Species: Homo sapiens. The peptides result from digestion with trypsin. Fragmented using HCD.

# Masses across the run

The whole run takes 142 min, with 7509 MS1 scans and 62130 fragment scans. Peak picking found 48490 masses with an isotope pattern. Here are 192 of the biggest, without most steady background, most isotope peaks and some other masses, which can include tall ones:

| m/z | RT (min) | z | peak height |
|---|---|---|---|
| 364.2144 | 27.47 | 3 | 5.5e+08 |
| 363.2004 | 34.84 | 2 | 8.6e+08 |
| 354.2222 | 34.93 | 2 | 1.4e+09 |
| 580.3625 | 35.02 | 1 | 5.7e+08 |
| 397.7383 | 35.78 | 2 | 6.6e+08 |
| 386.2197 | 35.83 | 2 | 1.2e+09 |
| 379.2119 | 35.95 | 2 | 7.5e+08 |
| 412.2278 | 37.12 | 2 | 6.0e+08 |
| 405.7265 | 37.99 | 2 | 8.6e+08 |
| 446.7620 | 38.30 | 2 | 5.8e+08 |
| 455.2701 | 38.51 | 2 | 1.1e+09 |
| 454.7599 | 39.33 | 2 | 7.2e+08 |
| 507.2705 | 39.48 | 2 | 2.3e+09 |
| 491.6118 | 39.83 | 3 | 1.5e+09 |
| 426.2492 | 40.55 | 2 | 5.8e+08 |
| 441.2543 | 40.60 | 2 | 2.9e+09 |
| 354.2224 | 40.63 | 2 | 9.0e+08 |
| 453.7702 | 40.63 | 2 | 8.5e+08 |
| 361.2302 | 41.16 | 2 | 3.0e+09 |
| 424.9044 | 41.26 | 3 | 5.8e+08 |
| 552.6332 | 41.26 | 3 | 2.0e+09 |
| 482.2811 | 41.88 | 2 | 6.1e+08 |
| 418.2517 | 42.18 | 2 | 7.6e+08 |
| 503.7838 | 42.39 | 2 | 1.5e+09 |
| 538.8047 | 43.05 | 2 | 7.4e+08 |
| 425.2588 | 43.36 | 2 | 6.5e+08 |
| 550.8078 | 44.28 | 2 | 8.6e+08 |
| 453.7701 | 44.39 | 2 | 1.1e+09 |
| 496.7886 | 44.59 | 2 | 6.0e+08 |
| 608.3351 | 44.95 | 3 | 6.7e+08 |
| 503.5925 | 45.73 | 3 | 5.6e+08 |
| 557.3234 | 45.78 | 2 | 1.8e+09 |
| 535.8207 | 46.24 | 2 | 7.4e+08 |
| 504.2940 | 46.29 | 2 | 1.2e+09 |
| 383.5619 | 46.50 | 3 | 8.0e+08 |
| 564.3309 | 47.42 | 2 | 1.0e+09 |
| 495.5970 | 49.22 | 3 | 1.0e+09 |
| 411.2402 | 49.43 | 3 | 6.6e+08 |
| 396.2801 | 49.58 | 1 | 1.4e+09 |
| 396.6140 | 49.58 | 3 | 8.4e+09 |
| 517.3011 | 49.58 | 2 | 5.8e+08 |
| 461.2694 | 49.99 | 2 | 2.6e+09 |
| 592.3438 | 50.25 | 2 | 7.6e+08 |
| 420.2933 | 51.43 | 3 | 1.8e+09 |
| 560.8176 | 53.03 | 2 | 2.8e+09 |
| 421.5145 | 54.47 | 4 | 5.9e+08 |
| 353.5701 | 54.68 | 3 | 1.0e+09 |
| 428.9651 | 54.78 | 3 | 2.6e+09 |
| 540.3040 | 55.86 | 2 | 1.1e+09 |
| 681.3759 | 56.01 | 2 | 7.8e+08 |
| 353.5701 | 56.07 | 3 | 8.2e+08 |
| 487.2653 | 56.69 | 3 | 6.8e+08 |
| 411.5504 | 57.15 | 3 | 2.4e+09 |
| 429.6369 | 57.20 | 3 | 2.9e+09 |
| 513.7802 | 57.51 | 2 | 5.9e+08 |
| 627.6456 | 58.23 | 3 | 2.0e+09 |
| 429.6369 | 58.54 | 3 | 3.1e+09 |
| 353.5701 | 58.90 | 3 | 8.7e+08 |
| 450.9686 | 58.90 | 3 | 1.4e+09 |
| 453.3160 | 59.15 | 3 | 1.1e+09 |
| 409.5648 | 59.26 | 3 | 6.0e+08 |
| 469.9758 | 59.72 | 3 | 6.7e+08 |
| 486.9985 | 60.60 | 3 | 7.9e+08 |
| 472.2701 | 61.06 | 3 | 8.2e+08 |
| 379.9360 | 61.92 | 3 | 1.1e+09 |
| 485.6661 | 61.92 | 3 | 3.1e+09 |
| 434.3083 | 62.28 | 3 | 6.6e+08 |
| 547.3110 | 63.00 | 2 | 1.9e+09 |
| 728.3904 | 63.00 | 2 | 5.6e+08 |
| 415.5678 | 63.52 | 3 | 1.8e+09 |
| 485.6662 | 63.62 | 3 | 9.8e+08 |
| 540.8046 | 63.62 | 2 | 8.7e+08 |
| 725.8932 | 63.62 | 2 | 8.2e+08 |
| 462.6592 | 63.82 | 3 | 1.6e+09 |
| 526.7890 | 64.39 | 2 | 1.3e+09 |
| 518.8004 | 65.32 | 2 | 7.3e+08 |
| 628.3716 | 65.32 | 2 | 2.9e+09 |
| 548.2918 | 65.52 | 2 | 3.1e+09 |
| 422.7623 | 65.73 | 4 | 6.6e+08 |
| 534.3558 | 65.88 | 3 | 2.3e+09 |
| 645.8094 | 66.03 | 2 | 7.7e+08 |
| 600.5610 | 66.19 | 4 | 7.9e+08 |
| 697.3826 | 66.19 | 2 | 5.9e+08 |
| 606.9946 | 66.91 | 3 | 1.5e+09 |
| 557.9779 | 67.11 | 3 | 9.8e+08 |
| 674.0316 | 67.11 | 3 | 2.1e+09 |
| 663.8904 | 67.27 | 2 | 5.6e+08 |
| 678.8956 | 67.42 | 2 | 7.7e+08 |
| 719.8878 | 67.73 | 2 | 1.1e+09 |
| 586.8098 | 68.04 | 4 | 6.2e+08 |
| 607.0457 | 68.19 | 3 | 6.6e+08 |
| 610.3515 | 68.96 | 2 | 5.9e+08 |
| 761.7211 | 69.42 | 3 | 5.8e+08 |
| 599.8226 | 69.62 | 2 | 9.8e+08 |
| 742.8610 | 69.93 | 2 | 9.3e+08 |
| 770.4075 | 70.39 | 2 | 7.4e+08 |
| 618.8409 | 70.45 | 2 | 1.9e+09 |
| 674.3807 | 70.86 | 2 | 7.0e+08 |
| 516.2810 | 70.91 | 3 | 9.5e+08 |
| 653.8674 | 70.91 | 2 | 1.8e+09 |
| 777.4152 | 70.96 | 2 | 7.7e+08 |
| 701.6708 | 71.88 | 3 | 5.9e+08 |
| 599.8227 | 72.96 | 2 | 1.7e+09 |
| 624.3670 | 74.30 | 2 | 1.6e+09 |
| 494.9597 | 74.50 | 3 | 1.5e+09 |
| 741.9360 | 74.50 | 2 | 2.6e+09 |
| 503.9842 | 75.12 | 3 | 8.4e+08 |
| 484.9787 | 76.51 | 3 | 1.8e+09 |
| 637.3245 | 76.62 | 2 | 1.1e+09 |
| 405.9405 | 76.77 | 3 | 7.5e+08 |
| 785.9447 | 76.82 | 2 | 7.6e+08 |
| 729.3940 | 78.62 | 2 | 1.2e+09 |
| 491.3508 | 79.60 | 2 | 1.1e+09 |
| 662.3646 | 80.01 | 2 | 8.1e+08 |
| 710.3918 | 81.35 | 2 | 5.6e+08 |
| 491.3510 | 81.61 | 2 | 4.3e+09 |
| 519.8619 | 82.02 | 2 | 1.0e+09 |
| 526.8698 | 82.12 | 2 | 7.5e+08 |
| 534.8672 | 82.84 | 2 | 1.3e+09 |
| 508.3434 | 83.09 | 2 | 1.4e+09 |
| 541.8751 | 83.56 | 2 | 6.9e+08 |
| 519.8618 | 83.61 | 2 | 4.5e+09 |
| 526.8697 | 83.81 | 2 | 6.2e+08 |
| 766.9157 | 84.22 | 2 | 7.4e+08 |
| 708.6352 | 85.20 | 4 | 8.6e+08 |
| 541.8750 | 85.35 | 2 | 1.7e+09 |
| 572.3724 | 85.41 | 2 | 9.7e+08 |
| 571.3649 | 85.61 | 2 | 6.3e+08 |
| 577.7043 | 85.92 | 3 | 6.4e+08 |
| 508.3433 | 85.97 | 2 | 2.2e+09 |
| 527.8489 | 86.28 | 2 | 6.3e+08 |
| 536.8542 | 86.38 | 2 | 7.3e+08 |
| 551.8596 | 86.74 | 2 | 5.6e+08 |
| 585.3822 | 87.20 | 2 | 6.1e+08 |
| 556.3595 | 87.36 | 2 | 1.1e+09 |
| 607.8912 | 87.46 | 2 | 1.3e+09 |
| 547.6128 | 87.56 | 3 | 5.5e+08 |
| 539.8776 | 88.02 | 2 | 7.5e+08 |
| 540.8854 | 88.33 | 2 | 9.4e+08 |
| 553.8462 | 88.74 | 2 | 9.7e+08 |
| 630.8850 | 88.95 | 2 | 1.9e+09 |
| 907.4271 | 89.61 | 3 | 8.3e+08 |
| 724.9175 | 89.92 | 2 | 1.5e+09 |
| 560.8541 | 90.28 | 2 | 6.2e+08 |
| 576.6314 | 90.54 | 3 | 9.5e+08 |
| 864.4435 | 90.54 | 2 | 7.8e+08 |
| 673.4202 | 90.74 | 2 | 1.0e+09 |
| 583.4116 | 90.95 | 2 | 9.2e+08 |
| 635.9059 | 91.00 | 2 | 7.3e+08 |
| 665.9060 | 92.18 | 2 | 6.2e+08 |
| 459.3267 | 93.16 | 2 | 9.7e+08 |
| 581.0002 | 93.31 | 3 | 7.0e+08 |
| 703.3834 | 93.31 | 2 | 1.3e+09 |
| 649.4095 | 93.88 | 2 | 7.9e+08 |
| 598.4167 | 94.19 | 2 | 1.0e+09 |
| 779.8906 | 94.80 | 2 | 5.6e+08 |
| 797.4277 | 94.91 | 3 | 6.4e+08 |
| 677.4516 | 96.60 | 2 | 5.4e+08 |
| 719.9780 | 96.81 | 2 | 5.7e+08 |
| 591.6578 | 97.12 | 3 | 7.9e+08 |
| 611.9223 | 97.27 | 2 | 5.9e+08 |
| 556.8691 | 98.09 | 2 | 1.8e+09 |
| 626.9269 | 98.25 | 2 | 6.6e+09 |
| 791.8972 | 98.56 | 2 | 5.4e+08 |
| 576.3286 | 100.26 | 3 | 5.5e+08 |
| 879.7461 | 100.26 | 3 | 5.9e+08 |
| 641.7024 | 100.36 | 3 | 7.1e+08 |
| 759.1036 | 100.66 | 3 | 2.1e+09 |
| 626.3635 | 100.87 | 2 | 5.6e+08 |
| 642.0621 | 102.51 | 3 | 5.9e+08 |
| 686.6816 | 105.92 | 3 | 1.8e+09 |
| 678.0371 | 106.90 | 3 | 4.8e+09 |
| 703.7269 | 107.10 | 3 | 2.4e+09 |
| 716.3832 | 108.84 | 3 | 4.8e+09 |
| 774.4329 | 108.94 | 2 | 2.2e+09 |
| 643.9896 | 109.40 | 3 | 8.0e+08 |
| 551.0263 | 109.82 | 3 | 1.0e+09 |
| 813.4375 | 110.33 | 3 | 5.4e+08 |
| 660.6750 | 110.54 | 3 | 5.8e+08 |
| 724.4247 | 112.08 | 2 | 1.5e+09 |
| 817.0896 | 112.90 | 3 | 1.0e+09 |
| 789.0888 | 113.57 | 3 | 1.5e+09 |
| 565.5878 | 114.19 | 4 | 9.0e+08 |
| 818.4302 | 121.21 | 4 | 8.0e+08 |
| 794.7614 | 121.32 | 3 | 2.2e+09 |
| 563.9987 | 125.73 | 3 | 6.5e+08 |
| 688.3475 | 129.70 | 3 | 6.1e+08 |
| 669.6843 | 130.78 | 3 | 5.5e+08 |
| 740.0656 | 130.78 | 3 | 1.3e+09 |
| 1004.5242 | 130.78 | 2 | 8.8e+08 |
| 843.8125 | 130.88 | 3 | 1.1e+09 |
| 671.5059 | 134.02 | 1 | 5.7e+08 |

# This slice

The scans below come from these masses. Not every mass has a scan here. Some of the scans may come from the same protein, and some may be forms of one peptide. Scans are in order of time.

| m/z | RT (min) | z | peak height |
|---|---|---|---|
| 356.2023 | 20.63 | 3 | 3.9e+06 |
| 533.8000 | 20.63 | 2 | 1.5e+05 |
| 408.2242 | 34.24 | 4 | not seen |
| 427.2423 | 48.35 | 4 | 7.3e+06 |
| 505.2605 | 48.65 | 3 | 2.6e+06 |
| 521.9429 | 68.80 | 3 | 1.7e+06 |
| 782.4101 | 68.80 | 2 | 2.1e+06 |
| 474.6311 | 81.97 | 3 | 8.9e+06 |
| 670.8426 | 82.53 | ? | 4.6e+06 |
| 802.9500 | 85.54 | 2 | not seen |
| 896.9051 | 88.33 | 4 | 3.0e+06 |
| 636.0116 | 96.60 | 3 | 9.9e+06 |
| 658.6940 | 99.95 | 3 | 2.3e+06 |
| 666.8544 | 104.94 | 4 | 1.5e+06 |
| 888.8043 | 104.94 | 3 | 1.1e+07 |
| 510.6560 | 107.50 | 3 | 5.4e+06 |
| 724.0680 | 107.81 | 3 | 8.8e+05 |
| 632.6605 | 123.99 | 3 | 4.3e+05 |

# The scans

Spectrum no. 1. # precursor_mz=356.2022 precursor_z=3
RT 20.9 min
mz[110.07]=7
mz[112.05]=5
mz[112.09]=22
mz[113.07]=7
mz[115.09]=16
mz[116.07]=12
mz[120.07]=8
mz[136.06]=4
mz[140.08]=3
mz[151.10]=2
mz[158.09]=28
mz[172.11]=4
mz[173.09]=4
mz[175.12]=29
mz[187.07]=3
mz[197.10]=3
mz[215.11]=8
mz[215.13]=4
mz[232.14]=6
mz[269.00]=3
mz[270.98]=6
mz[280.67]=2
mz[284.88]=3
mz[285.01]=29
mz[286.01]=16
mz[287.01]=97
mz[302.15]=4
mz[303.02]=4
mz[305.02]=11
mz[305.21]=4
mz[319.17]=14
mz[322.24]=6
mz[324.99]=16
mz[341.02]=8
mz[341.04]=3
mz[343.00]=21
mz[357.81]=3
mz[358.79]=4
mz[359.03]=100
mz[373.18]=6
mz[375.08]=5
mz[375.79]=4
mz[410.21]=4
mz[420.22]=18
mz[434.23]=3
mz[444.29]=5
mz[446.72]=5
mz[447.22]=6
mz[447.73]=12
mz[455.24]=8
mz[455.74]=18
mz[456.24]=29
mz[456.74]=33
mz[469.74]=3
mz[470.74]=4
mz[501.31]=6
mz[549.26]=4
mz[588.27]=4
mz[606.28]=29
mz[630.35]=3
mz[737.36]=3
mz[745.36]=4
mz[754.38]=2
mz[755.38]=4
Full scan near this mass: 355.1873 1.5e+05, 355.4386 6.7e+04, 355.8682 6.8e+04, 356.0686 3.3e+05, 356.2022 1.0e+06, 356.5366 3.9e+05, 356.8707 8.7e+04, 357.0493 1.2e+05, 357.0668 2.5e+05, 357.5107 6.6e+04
Putative peptide: (tmtpro)-RGETSGR, probability 0.99
Identified fragments: 112.09 [immonium R-NH3] | 158.09 [y(1)-NH3] | 175.12 [y(1)] | 215.11 [y(2)-NH3] | 232.14 [y(2)] | 302.15 [y(3)-NH3] | 305.21 [cleaved tag] | 319.17 [y(3)] | 420.22 [y(4)] | 501.31 [b(2)-NH3] | 549.26 [y(5)] | 588.27 [y(6)-H2O] | 606.28 [y(6)] | 630.35 [b(3)-NH3]

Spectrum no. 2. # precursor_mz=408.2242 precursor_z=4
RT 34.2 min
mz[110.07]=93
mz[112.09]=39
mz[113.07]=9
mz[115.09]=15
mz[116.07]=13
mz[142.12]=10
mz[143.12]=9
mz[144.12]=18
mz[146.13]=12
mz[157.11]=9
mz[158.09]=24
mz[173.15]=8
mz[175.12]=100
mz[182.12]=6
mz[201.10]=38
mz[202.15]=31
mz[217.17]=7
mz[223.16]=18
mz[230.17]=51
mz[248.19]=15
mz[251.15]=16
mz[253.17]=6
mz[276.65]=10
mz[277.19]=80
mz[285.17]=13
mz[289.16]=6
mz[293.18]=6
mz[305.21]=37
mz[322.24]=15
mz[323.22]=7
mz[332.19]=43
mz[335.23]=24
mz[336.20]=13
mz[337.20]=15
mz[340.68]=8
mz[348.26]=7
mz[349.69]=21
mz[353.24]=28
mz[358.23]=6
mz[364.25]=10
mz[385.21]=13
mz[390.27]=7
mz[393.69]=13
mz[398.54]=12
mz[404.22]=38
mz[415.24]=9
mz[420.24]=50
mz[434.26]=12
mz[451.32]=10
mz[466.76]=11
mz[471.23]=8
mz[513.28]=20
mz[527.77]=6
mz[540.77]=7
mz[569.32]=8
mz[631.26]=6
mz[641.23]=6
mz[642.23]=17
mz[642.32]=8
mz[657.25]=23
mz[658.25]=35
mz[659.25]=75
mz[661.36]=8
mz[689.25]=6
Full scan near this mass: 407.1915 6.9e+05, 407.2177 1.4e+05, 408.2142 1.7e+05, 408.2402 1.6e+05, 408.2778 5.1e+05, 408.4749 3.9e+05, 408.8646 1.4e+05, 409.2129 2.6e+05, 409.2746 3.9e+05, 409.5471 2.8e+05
Putative peptide: (tmtpro)-DLRQDEHTRR, probability 0.98
Identified fragments: 110.07 [immonium H] | 112.09 [immonium R-NH3] | 157.11 [y(1)-H2O] | 158.09 [y(1)-NH3] | 175.12 [y(1)] | 276.65 [y(4)-NH3²⁺] | 285.17 [y(4)²⁺] | 305.21 [cleaved tag] | 340.68 [y(5)-H2O²⁺] | 349.69 [y(5)²⁺] | 404.22 [y(9)³⁺] | 415.24 [y(3)-NH3] | 420.24 [b(1)] | 466.76 [b(5)²⁺] | 471.23 [y(7)²⁺] | 513.28 [internal LRQD] | 540.77 [y(8)-NH3²⁺] | 569.32 [y(4)]

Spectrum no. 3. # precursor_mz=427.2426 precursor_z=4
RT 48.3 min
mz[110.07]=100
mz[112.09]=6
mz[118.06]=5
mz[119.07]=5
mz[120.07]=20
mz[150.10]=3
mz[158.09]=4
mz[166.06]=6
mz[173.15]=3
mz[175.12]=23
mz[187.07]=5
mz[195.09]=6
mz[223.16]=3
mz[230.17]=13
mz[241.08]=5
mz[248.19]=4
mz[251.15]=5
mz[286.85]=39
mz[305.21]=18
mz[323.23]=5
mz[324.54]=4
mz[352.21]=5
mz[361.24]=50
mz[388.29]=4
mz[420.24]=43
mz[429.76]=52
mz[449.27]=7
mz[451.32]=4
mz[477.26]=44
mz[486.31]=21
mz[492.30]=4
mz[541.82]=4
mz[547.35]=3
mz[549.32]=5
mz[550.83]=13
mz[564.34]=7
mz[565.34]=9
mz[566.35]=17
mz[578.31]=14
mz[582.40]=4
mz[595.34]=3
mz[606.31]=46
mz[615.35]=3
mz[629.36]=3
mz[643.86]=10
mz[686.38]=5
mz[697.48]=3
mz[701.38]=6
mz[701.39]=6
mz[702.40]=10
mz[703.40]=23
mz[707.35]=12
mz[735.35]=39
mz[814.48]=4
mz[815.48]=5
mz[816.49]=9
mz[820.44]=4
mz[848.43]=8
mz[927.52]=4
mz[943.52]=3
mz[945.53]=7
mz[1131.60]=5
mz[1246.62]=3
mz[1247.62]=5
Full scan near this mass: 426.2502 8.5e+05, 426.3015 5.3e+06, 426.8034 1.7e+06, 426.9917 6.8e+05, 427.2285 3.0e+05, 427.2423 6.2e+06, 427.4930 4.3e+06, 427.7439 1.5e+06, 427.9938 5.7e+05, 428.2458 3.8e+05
Putative peptide: (tmtpro)-N(deam)GEELHGGK(tmtpro)R, probability 0.99
Identified fragments: 110.07 [immonium H] | 112.09 [immonium R-NH3] | 158.09 [y(1)-NH3] | 175.12 [y(1)] | 187.07 [internal GE] | 195.09 [internal HG] | 223.16 [internal LH-CO] | 251.15 [internal LH] | 286.85 [y(5)³⁺] | 305.21 [cleaved tag] | 324.54 [y(6)³⁺] | 361.24 [y(4)²⁺] | 420.24 [b(1)] | 429.76 [y(5)²⁺] | 449.27 [a(2)] | 477.26 [b(2)] | 486.31 [y(6)²⁺] | 541.82 [y(7)-H2O²⁺] | 547.35 [internal GGK(tmtpro)] | 550.83 [y(7)²⁺] | 578.31 [a(3)] | 606.31 [b(3)] | 615.35 [y(8)²⁺] | 643.86 [y(9)²⁺] | 707.35 [a(4)] | 735.35 [b(4)] | 820.44 [a(5)] | 848.43 [b(5)]

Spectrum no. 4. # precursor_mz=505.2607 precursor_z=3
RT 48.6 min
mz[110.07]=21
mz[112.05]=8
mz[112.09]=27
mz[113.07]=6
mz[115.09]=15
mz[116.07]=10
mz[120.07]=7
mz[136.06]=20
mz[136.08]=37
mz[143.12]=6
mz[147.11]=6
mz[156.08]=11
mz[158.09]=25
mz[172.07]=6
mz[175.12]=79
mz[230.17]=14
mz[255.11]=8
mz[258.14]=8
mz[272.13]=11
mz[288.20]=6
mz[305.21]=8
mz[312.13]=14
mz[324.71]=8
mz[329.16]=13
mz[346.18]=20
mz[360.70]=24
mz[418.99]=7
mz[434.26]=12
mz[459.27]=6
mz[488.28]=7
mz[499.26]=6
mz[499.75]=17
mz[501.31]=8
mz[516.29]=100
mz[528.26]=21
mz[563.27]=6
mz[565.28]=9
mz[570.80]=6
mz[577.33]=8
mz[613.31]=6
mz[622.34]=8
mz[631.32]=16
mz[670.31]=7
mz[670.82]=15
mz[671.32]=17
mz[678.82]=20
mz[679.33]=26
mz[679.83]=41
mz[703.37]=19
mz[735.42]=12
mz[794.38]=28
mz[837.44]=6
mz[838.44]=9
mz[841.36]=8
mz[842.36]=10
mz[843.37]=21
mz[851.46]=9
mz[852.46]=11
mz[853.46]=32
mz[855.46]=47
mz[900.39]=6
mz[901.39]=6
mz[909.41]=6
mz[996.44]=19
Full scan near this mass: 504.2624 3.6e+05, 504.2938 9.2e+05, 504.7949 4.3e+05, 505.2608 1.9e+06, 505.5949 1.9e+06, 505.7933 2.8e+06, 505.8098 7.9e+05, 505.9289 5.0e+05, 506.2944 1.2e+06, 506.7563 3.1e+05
Putative peptide: (tmtpro)-GRSDYDGIGNR, probability 0.99
Identified fragments: 112.09 [immonium R-NH3] | 136.08 [immonium Y] | 158.09 [y(1)-NH3] | 172.07 [internal GN] | 175.12 [y(1)] | 272.13 [y(2)-NH3] | 305.21 [cleaved tag] | 329.16 [y(3)-NH3] | 346.18 [y(3)] | 360.70 [b(4)²⁺] | 459.27 [y(4)] | 499.26 [precursor-H2O³⁺] | 499.75 [b(6)²⁺] | 501.31 [b(2)-NH3] | 516.29 [y(5)] | 528.26 [b(7)²⁺] | 613.31 [b(9)²⁺] | 631.32 [y(6)] | 703.37 [b(4)-NH3] | 794.38 [y(7)] | 909.41 [y(8)] | 996.44 [y(9)]

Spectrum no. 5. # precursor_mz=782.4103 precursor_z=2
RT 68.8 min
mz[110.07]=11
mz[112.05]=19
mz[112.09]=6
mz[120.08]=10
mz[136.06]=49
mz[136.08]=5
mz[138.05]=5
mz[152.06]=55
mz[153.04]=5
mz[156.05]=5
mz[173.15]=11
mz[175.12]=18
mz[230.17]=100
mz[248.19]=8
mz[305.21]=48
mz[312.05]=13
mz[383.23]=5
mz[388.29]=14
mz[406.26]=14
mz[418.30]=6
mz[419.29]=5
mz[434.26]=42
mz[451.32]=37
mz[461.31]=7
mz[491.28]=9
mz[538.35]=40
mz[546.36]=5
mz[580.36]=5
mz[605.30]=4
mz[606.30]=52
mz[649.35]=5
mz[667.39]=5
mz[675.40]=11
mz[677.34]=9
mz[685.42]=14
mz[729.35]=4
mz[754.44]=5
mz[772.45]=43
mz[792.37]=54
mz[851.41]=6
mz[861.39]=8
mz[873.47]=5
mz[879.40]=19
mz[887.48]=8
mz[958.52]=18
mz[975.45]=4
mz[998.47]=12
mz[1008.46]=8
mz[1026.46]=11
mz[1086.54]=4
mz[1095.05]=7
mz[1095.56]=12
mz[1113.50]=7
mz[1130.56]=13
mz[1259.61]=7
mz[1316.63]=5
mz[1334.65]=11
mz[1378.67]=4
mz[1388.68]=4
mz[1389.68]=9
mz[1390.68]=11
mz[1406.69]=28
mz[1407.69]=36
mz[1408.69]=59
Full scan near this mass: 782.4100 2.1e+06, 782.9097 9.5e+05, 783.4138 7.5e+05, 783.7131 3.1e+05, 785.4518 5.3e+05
Putative peptide: (tmtpro)-EGDADSFSK(tmtpro), probability 0.99
Identified fragments: 120.08 [immonium F] | 305.21 [cleaved tag] | 406.26 [a(1)] | 434.26 [b(1)] | 451.32 [y(1)] | 491.28 [b(2)] | 538.35 [y(2)] | 606.30 [b(3)] | 649.35 [a(4)] | 677.34 [b(4)] | 685.42 [y(3)] | 754.44 [y(4)-H2O] | 772.45 [y(4)] | 792.37 [b(5)] | 851.41 [a(6)] | 861.39 [b(6)-H2O] | 879.40 [b(6)] | 887.48 [y(5)] | 958.52 [y(6)] | 998.47 [a(7)] | 1008.46 [b(7)-H2O] | 1026.46 [b(7)] | 1113.50 [b(8)] | 1130.56 [y(8)]

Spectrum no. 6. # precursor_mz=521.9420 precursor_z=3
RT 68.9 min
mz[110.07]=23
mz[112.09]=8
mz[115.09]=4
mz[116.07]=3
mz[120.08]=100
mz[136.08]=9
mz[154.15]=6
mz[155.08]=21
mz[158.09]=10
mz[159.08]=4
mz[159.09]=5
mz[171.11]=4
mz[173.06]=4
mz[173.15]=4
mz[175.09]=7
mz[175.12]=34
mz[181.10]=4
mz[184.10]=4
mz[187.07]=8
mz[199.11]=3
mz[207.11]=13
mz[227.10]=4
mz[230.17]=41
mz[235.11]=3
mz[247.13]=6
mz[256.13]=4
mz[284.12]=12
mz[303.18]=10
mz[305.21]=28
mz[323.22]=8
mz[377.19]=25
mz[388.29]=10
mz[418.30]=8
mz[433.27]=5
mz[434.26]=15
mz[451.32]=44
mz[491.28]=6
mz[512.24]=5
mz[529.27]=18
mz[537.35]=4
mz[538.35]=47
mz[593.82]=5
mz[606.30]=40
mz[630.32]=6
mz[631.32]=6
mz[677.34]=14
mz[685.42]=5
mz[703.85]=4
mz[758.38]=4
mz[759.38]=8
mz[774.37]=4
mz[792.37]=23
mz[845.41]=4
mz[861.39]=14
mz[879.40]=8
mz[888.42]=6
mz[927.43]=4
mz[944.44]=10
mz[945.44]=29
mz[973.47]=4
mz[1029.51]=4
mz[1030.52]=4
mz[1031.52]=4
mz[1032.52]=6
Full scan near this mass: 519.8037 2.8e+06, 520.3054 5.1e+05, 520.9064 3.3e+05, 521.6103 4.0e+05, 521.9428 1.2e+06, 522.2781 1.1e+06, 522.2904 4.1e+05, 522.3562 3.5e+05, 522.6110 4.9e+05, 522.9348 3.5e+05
The same neutral mass as scan 5, in a different charge state and at about the same time. Shared peaks include that scan's b(2), b(3), b(4), b(5), b(6), y(1), y(2) and y(3).
Putative peptide: (tmtpro)-EGDADSFSK(tmtpro), probability 0.99
Identified fragments: 120.08 [immonium F] | 159.08 [internal DA-CO] | 173.06 [internal GD] | 187.07 [internal DA] | 207.11 [internal SF-CO] | 235.11 [internal SF] | 305.21 [cleaved tag] | 434.26 [b(1)] | 451.32 [y(1)] | 491.28 [b(2)] | 538.35 [y(2)] | 606.30 [b(3)] | 677.34 [b(4)] | 685.42 [y(3)] | 792.37 [b(5)] | 861.39 [b(6)-H2O] | 879.40 [b(6)]

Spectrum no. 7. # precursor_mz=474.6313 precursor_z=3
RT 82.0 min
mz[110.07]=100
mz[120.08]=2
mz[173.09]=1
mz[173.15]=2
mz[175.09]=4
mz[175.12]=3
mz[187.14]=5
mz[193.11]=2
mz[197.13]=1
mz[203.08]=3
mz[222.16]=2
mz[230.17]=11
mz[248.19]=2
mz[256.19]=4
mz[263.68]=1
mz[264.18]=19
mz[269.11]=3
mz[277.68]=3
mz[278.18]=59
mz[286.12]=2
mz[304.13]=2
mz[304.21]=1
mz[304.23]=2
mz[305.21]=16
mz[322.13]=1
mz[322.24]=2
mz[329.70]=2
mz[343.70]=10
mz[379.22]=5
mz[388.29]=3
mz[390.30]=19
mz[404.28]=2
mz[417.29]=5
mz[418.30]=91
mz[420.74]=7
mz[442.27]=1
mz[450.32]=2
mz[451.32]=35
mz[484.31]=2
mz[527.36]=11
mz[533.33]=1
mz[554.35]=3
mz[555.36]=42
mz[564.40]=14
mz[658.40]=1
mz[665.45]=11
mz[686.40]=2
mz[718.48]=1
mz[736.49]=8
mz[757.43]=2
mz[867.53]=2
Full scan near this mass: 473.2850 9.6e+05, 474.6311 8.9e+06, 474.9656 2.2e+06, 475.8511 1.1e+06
Putative peptide: (tmtpro)-LHMATLK(tmtpro), probability 0.99
Identified fragments: 110.07 [immonium H] | 173.09 [internal AT] | 175.09 [internal MA-CO] | 203.08 [internal MA] | 269.11 [internal HM] | 278.18 [b(2)²⁺] | 286.12 [internal MAT-H2O] | 304.13 [internal MAT] | 305.21 [cleaved tag] | 343.70 [b(3)²⁺] | 379.22 [b(4)²⁺] | 390.30 [a(1)] | 418.30 [b(1)] | 420.74 [b(5)-H2O²⁺] | 451.32 [y(1)] | 527.36 [a(2)] | 555.36 [b(2)] | 564.40 [y(2)] | 658.40 [a(3)] | 665.45 [y(3)] | 686.40 [b(3)] | 718.48 [y(4)-H2O] | 736.49 [y(4)] | 757.43 [b(4)] | 867.53 [y(5)]

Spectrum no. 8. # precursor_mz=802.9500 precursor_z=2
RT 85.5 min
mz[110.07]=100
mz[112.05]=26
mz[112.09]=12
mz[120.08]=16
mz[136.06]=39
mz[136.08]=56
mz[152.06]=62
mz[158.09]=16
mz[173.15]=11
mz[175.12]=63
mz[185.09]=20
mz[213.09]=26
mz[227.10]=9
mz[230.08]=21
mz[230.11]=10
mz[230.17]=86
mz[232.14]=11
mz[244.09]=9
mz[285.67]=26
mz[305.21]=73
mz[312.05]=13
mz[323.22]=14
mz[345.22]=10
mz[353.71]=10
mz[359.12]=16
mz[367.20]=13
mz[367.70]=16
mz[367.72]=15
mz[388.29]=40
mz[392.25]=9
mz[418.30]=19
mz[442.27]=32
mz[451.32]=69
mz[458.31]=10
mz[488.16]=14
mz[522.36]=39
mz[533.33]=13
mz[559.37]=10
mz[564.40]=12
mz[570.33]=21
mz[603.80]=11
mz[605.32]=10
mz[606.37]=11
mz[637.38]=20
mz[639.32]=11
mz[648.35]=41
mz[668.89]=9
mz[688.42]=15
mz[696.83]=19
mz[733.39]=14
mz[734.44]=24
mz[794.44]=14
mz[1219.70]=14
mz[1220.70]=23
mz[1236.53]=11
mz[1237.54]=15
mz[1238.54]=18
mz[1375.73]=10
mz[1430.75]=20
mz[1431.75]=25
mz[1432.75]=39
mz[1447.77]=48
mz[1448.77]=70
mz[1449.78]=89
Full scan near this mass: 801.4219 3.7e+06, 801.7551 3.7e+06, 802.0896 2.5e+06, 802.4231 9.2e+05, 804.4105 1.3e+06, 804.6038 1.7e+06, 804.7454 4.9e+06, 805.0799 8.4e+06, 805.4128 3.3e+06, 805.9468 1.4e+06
Putative peptide: NDEELNK(tmtpro)LLGR, probability 0.90
Identified fragments: 112.09 [immonium R-NH3] | 158.09 [y(1)-NH3] | 175.12 [y(1)] | 230.08 [b(2)] | 232.14 [y(2)] | 305.21 [cleaved tag] | 345.22 [y(3)] | 359.12 [b(3)] | 458.31 [y(4)] | 488.16 [b(4)] | 559.37 [y(7)²⁺] | 688.42 [y(9)²⁺] | 794.44 [precursor-NH3²⁺]

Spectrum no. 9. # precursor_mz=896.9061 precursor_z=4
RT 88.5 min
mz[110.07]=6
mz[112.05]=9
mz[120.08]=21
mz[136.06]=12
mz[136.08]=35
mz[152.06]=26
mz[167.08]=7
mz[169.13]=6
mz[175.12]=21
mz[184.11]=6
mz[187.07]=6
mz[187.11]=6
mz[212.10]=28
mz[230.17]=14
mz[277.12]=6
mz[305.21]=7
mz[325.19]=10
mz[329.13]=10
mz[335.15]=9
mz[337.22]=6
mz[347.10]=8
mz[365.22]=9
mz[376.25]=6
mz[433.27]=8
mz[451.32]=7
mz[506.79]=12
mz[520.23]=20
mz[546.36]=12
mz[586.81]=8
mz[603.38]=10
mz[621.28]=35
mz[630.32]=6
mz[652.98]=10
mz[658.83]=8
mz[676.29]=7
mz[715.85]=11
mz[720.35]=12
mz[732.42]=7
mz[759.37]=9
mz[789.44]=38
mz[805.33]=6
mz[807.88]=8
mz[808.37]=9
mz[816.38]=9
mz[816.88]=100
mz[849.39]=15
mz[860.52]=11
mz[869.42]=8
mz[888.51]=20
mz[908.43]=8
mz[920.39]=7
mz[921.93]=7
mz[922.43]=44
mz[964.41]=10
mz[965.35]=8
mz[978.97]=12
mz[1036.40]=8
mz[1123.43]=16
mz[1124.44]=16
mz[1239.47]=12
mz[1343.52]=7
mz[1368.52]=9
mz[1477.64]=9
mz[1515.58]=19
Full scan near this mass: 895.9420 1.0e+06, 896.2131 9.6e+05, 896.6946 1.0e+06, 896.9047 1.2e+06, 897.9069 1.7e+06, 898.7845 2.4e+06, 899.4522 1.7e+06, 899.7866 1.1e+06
Putative peptide: (tmtpro)-K(tmtpro)C(cam)DC(cam)SGNSDPNLIFEDC(cam)DEVTGQC(cam)R, probability 0.99
Identified fragments: 120.08 [immonium F] | 175.12 [y(1)] | 184.11 [internal PN-CO] | 212.10 [internal PN] | 277.12 [internal FE] | 305.21 [cleaved tag] | 325.19 [internal PNL] | 335.15 [y(2)] | 506.79 [b(3)²⁺] | 520.23 [y(4)] | 586.81 [b(4)²⁺] | 621.28 [y(5)] | 630.32 [b(5)²⁺] | 658.83 [b(6)²⁺] | 715.85 [b(7)²⁺] | 720.35 [y(6)] | 759.37 [b(8)²⁺] | 807.88 [b(9)-H2O²⁺] | 808.37 [b(9)-NH3²⁺] | 816.88 [b(9)²⁺] | 849.39 [y(7)] | 922.43 [b(11)²⁺] | 964.41 [y(8)] | 978.97 [b(12)²⁺] | 1124.44 [y(9)] | 1239.47 [y(10)] | 1368.52 [y(11)] | 1515.58 [y(12)]

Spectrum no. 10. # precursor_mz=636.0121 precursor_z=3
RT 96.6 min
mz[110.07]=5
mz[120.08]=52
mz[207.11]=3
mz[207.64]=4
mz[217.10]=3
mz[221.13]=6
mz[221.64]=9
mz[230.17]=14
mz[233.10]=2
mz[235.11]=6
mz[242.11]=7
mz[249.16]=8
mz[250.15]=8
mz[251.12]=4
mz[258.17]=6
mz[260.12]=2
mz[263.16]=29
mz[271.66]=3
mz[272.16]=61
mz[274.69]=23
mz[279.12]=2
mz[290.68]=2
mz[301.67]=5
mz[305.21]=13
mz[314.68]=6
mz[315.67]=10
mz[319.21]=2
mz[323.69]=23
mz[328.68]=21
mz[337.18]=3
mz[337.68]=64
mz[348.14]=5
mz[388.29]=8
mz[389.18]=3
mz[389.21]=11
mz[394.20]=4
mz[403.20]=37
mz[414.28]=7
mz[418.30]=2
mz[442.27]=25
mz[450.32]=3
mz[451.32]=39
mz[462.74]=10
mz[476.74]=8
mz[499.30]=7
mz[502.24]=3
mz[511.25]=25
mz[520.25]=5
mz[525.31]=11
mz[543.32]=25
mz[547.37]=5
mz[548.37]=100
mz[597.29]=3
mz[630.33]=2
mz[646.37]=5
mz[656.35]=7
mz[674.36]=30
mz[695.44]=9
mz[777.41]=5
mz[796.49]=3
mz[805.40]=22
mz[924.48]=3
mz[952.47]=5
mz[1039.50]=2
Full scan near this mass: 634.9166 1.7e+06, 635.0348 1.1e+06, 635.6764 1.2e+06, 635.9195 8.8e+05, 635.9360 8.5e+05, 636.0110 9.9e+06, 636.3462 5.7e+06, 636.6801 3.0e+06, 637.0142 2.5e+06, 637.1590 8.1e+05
Putative peptide: (tmtpro)-HTMMFSATFPK(tmtpro), probability 0.99
Identified fragments: 110.07 [immonium H] | 120.08 [immonium F] | 207.11 [internal FS-CO] | 217.10 [internal FS-H2O] | 221.64 [b(1)²⁺] | 233.10 [internal TM] | 235.11 [internal FS] | 242.11 [internal SAT-H2O] | 251.12 [internal MF-CO] | 260.12 [internal SAT] | 263.16 [b(2)-H2O²⁺] | 272.16 [b(2)²⁺] | 274.69 [y(2)²⁺] | 279.12 [internal MF] | 305.21 [cleaved tag] | 328.68 [b(3)-H2O²⁺] | 337.68 [b(3)²⁺] | 394.20 [b(4)-H2O²⁺] | 403.20 [b(4)²⁺] | 414.28 [a(1)] | 442.27 [b(1)] | 451.32 [y(1)] | 476.74 [b(5)²⁺] | 511.25 [b(6)-H2O²⁺] | 520.25 [b(6)²⁺] | 525.31 [b(2)-H2O] | 543.32 [b(2)] | 548.37 [y(2)] | 597.29 [b(8)-H2O²⁺] | 630.33 [precursor-NH3³⁺] | 646.37 [a(3)] | 656.35 [b(3)-H2O] | 674.36 [b(3)] | 695.44 [y(3)] | 777.41 [a(4)] | 796.49 [y(4)] | 805.40 [b(4)] | 924.48 [a(5)] | 952.47 [b(5)] | 1039.50 [b(6)]

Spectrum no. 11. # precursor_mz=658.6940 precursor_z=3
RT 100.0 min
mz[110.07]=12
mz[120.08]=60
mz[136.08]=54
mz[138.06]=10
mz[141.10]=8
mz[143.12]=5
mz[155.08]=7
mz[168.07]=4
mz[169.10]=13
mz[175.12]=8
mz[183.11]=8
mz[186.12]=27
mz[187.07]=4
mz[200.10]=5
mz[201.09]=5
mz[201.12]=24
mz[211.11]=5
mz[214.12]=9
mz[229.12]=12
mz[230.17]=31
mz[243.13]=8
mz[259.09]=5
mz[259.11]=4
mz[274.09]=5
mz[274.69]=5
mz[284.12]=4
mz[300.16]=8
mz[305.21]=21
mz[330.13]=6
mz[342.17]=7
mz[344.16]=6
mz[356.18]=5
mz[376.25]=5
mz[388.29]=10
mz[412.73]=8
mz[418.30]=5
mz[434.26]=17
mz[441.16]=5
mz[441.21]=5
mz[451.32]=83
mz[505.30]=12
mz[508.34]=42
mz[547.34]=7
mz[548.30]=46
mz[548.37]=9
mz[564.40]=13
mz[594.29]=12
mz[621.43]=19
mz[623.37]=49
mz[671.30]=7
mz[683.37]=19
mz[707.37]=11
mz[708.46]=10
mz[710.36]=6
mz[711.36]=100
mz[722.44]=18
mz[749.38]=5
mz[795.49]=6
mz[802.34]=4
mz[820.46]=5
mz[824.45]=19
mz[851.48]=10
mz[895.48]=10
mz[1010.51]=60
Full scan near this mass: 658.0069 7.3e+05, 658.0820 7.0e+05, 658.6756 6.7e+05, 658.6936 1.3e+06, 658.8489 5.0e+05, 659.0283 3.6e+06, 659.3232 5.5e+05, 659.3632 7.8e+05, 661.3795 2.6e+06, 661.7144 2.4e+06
Putative peptide: (tmtpro)-ENYIADIEVDGK(tmtpro), probability 0.99
Identified fragments: 136.08 [immonium Y] | 187.07 [internal AD] | 201.12 [internal DI-CO] | 229.12 [internal DI] | 243.13 [internal IE] | 300.16 [internal IAD] | 305.21 [cleaved tag] | 434.26 [b(1)] | 451.32 [y(1)] | 508.34 [y(2)] | 548.30 [b(2)] | 623.37 [y(3)] | 683.37 [a(3)] | 711.36 [b(3)] | 722.44 [y(4)] | 824.45 [b(4)] | 851.48 [y(5)] | 895.48 [b(5)] | 1010.51 [b(6)]

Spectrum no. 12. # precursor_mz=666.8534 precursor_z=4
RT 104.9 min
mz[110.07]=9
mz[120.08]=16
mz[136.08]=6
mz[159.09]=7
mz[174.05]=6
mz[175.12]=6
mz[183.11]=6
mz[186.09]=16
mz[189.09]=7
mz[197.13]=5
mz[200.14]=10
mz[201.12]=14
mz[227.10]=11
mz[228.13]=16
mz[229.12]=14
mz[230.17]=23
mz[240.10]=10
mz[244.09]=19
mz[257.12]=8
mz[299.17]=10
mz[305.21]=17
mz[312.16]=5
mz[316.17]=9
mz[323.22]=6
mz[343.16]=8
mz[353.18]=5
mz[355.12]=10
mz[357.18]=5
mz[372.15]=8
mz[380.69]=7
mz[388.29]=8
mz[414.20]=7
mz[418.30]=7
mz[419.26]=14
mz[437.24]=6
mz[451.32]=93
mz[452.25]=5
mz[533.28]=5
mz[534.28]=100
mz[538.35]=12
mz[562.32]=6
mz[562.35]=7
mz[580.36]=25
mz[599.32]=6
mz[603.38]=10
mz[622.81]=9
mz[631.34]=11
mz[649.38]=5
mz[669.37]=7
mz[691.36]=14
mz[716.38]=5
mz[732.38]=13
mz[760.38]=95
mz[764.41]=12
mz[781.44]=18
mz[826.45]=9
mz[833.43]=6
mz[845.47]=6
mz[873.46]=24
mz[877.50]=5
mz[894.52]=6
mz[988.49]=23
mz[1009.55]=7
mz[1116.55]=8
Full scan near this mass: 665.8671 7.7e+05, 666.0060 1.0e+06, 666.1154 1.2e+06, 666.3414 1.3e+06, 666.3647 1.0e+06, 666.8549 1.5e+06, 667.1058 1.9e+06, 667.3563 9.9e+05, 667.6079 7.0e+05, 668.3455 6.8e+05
Putative peptide: (tmtpro)-NDPELDQQLANLDLNSEK(tmtpro), probability 0.99
Identified fragments: 186.09 [internal AN] | 200.14 [internal NL-CO] | 201.12 [internal LD-CO] | 227.10 [internal PE] | 228.13 [internal NL] | 229.12 [internal LD] | 244.09 [internal DQ] | 257.12 [internal QQ] | 299.17 [internal LAN] | 305.21 [cleaved tag] | 343.16 [internal NLD] | 357.18 [internal LDQ] | 372.15 [internal DQQ] | 414.20 [internal ANLD] | 419.26 [b(1)] | 451.32 [y(1)] | 534.28 [b(2)] | 562.35 [y(2)-H2O] | 580.36 [y(2)] | 631.34 [b(3)] | 649.38 [y(3)-H2O] | 732.38 [a(4)] | 760.38 [b(4)] | 764.41 [y(4)-NH3] | 781.44 [y(4)] | 845.47 [a(5)] | 873.46 [b(5)] | 877.50 [y(5)-NH3] | 894.52 [y(5)] | 988.49 [b(6)] | 1009.55 [y(6)] | 1116.55 [b(7)]

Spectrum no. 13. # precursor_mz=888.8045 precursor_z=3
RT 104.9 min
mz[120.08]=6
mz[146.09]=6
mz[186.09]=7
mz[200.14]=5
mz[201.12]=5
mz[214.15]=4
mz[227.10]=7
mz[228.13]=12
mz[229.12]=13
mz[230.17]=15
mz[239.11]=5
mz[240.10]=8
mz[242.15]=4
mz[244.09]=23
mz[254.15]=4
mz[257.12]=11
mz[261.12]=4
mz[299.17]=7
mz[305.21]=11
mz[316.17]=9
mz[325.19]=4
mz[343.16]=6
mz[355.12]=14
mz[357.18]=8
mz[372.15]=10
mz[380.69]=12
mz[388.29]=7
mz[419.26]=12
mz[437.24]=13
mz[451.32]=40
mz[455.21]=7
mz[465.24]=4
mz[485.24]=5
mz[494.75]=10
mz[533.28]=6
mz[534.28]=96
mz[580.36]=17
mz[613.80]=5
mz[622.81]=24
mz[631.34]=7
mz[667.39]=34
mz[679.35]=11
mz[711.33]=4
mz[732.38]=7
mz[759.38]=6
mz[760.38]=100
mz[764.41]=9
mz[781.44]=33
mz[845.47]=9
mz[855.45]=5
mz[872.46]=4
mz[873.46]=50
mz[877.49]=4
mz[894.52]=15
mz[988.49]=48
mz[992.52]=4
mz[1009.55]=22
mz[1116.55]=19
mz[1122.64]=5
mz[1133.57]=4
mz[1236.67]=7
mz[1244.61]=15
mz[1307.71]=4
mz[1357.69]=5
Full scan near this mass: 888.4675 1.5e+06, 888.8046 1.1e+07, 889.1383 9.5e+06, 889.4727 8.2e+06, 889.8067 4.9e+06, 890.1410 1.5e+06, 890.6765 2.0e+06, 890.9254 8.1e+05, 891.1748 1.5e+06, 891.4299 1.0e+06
Same neutral mass as scan 12, at another charge and at about the same time. The peaks in common include that scan's b(5), b(6), b(7), y(1), y(2), y(4), y(5) and y(6).
Putative peptide: (tmtpro)-NDPELDQQLANLDLNSEK(tmtpro), probability 0.99
Identified fragments: 186.09 [internal AN] | 200.14 [internal NL-CO] | 201.12 [internal LD-CO] | 214.15 [internal QL-CO] | 227.10 [internal PE] | 228.13 [internal NL] | 229.12 [internal LD] | 242.15 [internal QL] | 244.09 [internal DQ] | 257.12 [internal QQ] | 299.17 [internal LAN] | 305.21 [cleaved tag] | 343.16 [internal NLD] | 357.18 [internal LDQ] | 372.15 [internal DQQ] | 419.26 [b(1)] | 451.32 [y(1)] | 455.21 [internal DPEL] | 485.24 [internal LDQQ] | 534.28 [b(2)] | 580.36 [y(2)] | 631.34 [b(3)] | 667.39 [y(3)] | 711.33 [internal PELDQQ] | 732.38 [a(4)] | 760.38 [b(4)] | 764.41 [y(4)-NH3] | 781.44 [y(4)] | 845.47 [a(5)] | 855.45 [b(5)-H2O] | 873.46 [b(5)] | 877.49 [y(5)-NH3] | 894.52 [y(5)] | 988.49 [b(6)] | 992.52 [y(6)-NH3] | 1009.55 [y(6)] | 1116.55 [b(7)] | 1122.64 [y(7)] | 1236.67 [y(8)] | 1244.61 [b(8)] | 1307.71 [y(9)] | 1357.69 [b(9)]

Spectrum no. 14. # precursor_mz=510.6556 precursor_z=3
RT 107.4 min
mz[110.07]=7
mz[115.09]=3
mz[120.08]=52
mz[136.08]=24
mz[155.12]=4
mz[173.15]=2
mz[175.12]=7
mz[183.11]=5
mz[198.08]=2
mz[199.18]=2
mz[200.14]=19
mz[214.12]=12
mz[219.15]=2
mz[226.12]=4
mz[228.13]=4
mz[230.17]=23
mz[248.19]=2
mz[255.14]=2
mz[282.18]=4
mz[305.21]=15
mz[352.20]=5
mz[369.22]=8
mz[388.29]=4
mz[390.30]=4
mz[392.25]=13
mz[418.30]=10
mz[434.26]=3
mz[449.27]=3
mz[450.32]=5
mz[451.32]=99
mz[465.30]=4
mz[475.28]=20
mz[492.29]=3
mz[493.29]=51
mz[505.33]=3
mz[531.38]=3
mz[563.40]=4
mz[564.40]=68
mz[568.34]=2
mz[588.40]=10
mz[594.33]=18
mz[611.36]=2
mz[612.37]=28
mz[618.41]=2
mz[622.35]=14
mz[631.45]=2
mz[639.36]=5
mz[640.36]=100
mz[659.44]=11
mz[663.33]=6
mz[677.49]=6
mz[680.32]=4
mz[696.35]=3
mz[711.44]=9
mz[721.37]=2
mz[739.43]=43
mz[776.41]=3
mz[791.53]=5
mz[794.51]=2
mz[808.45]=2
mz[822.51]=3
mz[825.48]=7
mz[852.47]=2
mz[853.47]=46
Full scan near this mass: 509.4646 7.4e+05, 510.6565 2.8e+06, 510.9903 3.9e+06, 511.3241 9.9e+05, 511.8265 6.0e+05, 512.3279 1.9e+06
Putative peptide: (tmtpro)-STFVNILK(tmtpro), probability 0.99
Identified fragments: 120.08 [immonium F] | 200.14 [internal NI-CO] | 214.12 [internal VN] | 228.13 [internal NI] | 305.21 [cleaved tag] | 392.25 [b(1)] | 451.32 [y(1)] | 465.30 [a(2)] | 475.28 [b(2)-H2O] | 493.29 [b(2)] | 564.40 [y(2)] | 612.37 [a(3)] | 622.35 [b(3)-H2O] | 640.36 [b(3)] | 677.49 [y(3)] | 711.44 [a(4)] | 739.43 [b(4)] | 791.53 [y(4)] | 825.48 [a(5)] | 853.47 [b(5)]

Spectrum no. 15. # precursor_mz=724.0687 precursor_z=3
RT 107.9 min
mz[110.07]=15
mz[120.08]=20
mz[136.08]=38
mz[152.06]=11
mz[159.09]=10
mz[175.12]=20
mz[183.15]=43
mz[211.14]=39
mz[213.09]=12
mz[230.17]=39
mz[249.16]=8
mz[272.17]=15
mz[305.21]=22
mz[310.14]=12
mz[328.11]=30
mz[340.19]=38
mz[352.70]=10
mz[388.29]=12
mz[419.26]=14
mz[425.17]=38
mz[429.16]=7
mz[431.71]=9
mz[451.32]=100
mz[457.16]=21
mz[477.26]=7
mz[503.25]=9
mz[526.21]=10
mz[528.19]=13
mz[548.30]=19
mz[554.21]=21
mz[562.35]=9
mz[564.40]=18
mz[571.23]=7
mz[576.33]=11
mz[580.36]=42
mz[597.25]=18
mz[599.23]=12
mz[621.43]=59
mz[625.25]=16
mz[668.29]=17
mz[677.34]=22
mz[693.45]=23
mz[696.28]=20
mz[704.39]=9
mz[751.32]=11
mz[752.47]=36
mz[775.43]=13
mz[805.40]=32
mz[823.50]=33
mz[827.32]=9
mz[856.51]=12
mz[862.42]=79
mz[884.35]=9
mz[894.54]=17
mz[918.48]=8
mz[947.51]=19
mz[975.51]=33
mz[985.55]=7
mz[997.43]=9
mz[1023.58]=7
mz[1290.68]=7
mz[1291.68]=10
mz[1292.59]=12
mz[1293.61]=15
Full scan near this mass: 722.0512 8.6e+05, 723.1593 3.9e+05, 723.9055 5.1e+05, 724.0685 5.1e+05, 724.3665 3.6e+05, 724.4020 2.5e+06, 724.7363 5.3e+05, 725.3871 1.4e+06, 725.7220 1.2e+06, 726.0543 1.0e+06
Putative peptide: (tmtpro)-NEEQGIPLEYLEK(tmtpro), probability 0.99
Identified fragments: 136.08 [immonium Y] | 305.21 [cleaved tag] | 340.19 [internal PLE] | 419.26 [b(1)] | 451.32 [y(1)] | 503.25 [internal PLEY] | 548.30 [b(2)] | 562.35 [y(2)-H2O] | 580.36 [y(2)] | 677.34 [b(3)] | 693.45 [y(3)] | 805.40 [b(4)] | 856.51 [y(4)] | 862.42 [b(5)] | 947.51 [a(6)] | 975.51 [b(6)] | 985.55 [y(5)]

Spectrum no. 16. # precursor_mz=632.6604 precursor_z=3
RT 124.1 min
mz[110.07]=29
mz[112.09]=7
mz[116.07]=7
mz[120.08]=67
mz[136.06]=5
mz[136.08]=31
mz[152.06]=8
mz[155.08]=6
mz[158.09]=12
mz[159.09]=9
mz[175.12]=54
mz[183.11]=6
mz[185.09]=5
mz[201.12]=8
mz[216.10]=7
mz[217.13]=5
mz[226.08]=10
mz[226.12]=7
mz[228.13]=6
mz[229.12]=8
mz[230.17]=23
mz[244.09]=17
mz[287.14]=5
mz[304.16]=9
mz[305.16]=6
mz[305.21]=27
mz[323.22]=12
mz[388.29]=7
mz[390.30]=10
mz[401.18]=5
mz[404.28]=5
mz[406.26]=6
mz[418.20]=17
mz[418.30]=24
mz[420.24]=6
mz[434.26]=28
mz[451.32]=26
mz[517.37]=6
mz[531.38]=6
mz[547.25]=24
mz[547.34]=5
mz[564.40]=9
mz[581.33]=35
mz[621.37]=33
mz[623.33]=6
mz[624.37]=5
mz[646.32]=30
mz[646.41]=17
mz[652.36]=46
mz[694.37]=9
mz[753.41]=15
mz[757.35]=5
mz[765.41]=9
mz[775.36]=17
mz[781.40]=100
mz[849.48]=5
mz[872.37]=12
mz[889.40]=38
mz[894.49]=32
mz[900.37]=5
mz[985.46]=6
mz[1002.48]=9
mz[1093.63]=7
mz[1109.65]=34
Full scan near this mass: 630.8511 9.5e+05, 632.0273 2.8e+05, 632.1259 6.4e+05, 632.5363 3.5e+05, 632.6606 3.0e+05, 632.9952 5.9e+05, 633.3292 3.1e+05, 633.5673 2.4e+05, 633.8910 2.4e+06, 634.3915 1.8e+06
Putative peptide: (tmtpro)-EFAELLNEVENER, probability 0.99
Identified fragments: 112.09 [immonium R-NH3] | 120.08 [immonium F] | 158.09 [y(1)-NH3] | 175.12 [y(1)] | 201.12 [internal EV-CO] | 216.10 [internal NE-CO] | 226.08 [internal NE-H2O] | 228.13 [internal LN] | 229.12 [internal EV] | 244.09 [internal NE] | 287.14 [y(2)-NH3] | 304.16 [y(2)] | 305.21 [cleaved tag] | 401.18 [y(3)-NH3] | 406.26 [a(1)] | 418.20 [y(3)] | 434.26 [b(1)] | 547.25 [y(4)] | 581.33 [b(2)] | 624.37 [a(3)] | 646.32 [y(5)] | 652.36 [b(3)] | 753.41 [a(4)] | 757.35 [y(6)-H2O] | 775.36 [y(6)] | 781.40 [b(4)] | 872.37 [y(7)-NH3] | 889.40 [y(7)] | 894.49 [b(5)] | 985.46 [y(8)-NH3] | 1002.48 [y(8)]

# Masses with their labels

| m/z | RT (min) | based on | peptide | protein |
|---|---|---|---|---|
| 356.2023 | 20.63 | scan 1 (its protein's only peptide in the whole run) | (tmtpro)-RGETSGR | AK1 (rests on one peptide) |
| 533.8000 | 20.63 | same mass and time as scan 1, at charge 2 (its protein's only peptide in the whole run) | (tmtpro)-RGETSGR | AK1 (rests on one peptide) |
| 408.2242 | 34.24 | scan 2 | (tmtpro)-DLRQDEHTRR | RHOC |
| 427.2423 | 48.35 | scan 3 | (tmtpro)-N(deam)GEELHGGK(tmtpro)R | VPS35 |
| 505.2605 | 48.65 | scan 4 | (tmtpro)-GRSDYDGIGNR | DDX3Y |
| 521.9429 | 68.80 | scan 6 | (tmtpro)-EGDADSFSK(tmtpro) | OPHN1 |
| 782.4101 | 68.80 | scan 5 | (tmtpro)-EGDADSFSK(tmtpro) | OPHN1 |
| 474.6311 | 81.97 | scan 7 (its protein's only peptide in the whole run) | (tmtpro)-LHMATLK(tmtpro) | STARD7 (rests on one peptide) |
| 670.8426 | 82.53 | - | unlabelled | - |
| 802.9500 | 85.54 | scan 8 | NDEELNK(tmtpro)LLGR | H2AC4 (or a close relative) |
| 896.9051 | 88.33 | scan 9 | (tmtpro)-K(tmtpro)C(cam)DC(cam)SGNSDPNLIFEDC(cam)DEVTGQC(cam)R | LAMA4 |
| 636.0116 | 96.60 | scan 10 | (tmtpro)-HTMMFSATFPK(tmtpro) | DDX3Y (or a close relative) |
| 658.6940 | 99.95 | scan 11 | (tmtpro)-ENYIADIEVDGK(tmtpro) | RHOC |
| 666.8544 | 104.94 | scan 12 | (tmtpro)-NDPELDQQLANLDLNSEK(tmtpro) | DDX3Y |
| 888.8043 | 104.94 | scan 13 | (tmtpro)-NDPELDQQLANLDLNSEK(tmtpro) | DDX3Y |
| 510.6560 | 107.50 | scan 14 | (tmtpro)-STFVNILK(tmtpro) | DCK |
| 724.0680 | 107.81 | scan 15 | (tmtpro)-NEEQGIPLEYLEK(tmtpro) | DCK |
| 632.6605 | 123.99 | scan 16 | (tmtpro)-EFAELLNEVENER | OPHN1 |

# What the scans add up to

- Scans 2 and 11: 2 peptides of Rho-related GTP-binding protein RhoC (RHOC, P08134). These scans cover residues 40-51 and 120-129 of its 193 residues.
- Scans 4, 10, 12 and 13: 3 peptides of ATP-dependent RNA helicase DDX3Y (DDX3Y, O15523). These scans cover residues 8-25, 99-109 and 375-385 of its 660 residues. 1 of the peptides could also come from a close relative.
- Scans 5, 6 and 16: 2 peptides of Oligophrenin-1 (OPHN1, O60890). These scans cover residues 89-101 and 719-727 of its 802 residues.
- Scans 14 and 15: 2 peptides of Deoxycytidine kinase (DCK, P27707). These scans cover residues 35-42 and 195-207 of its 260 residues.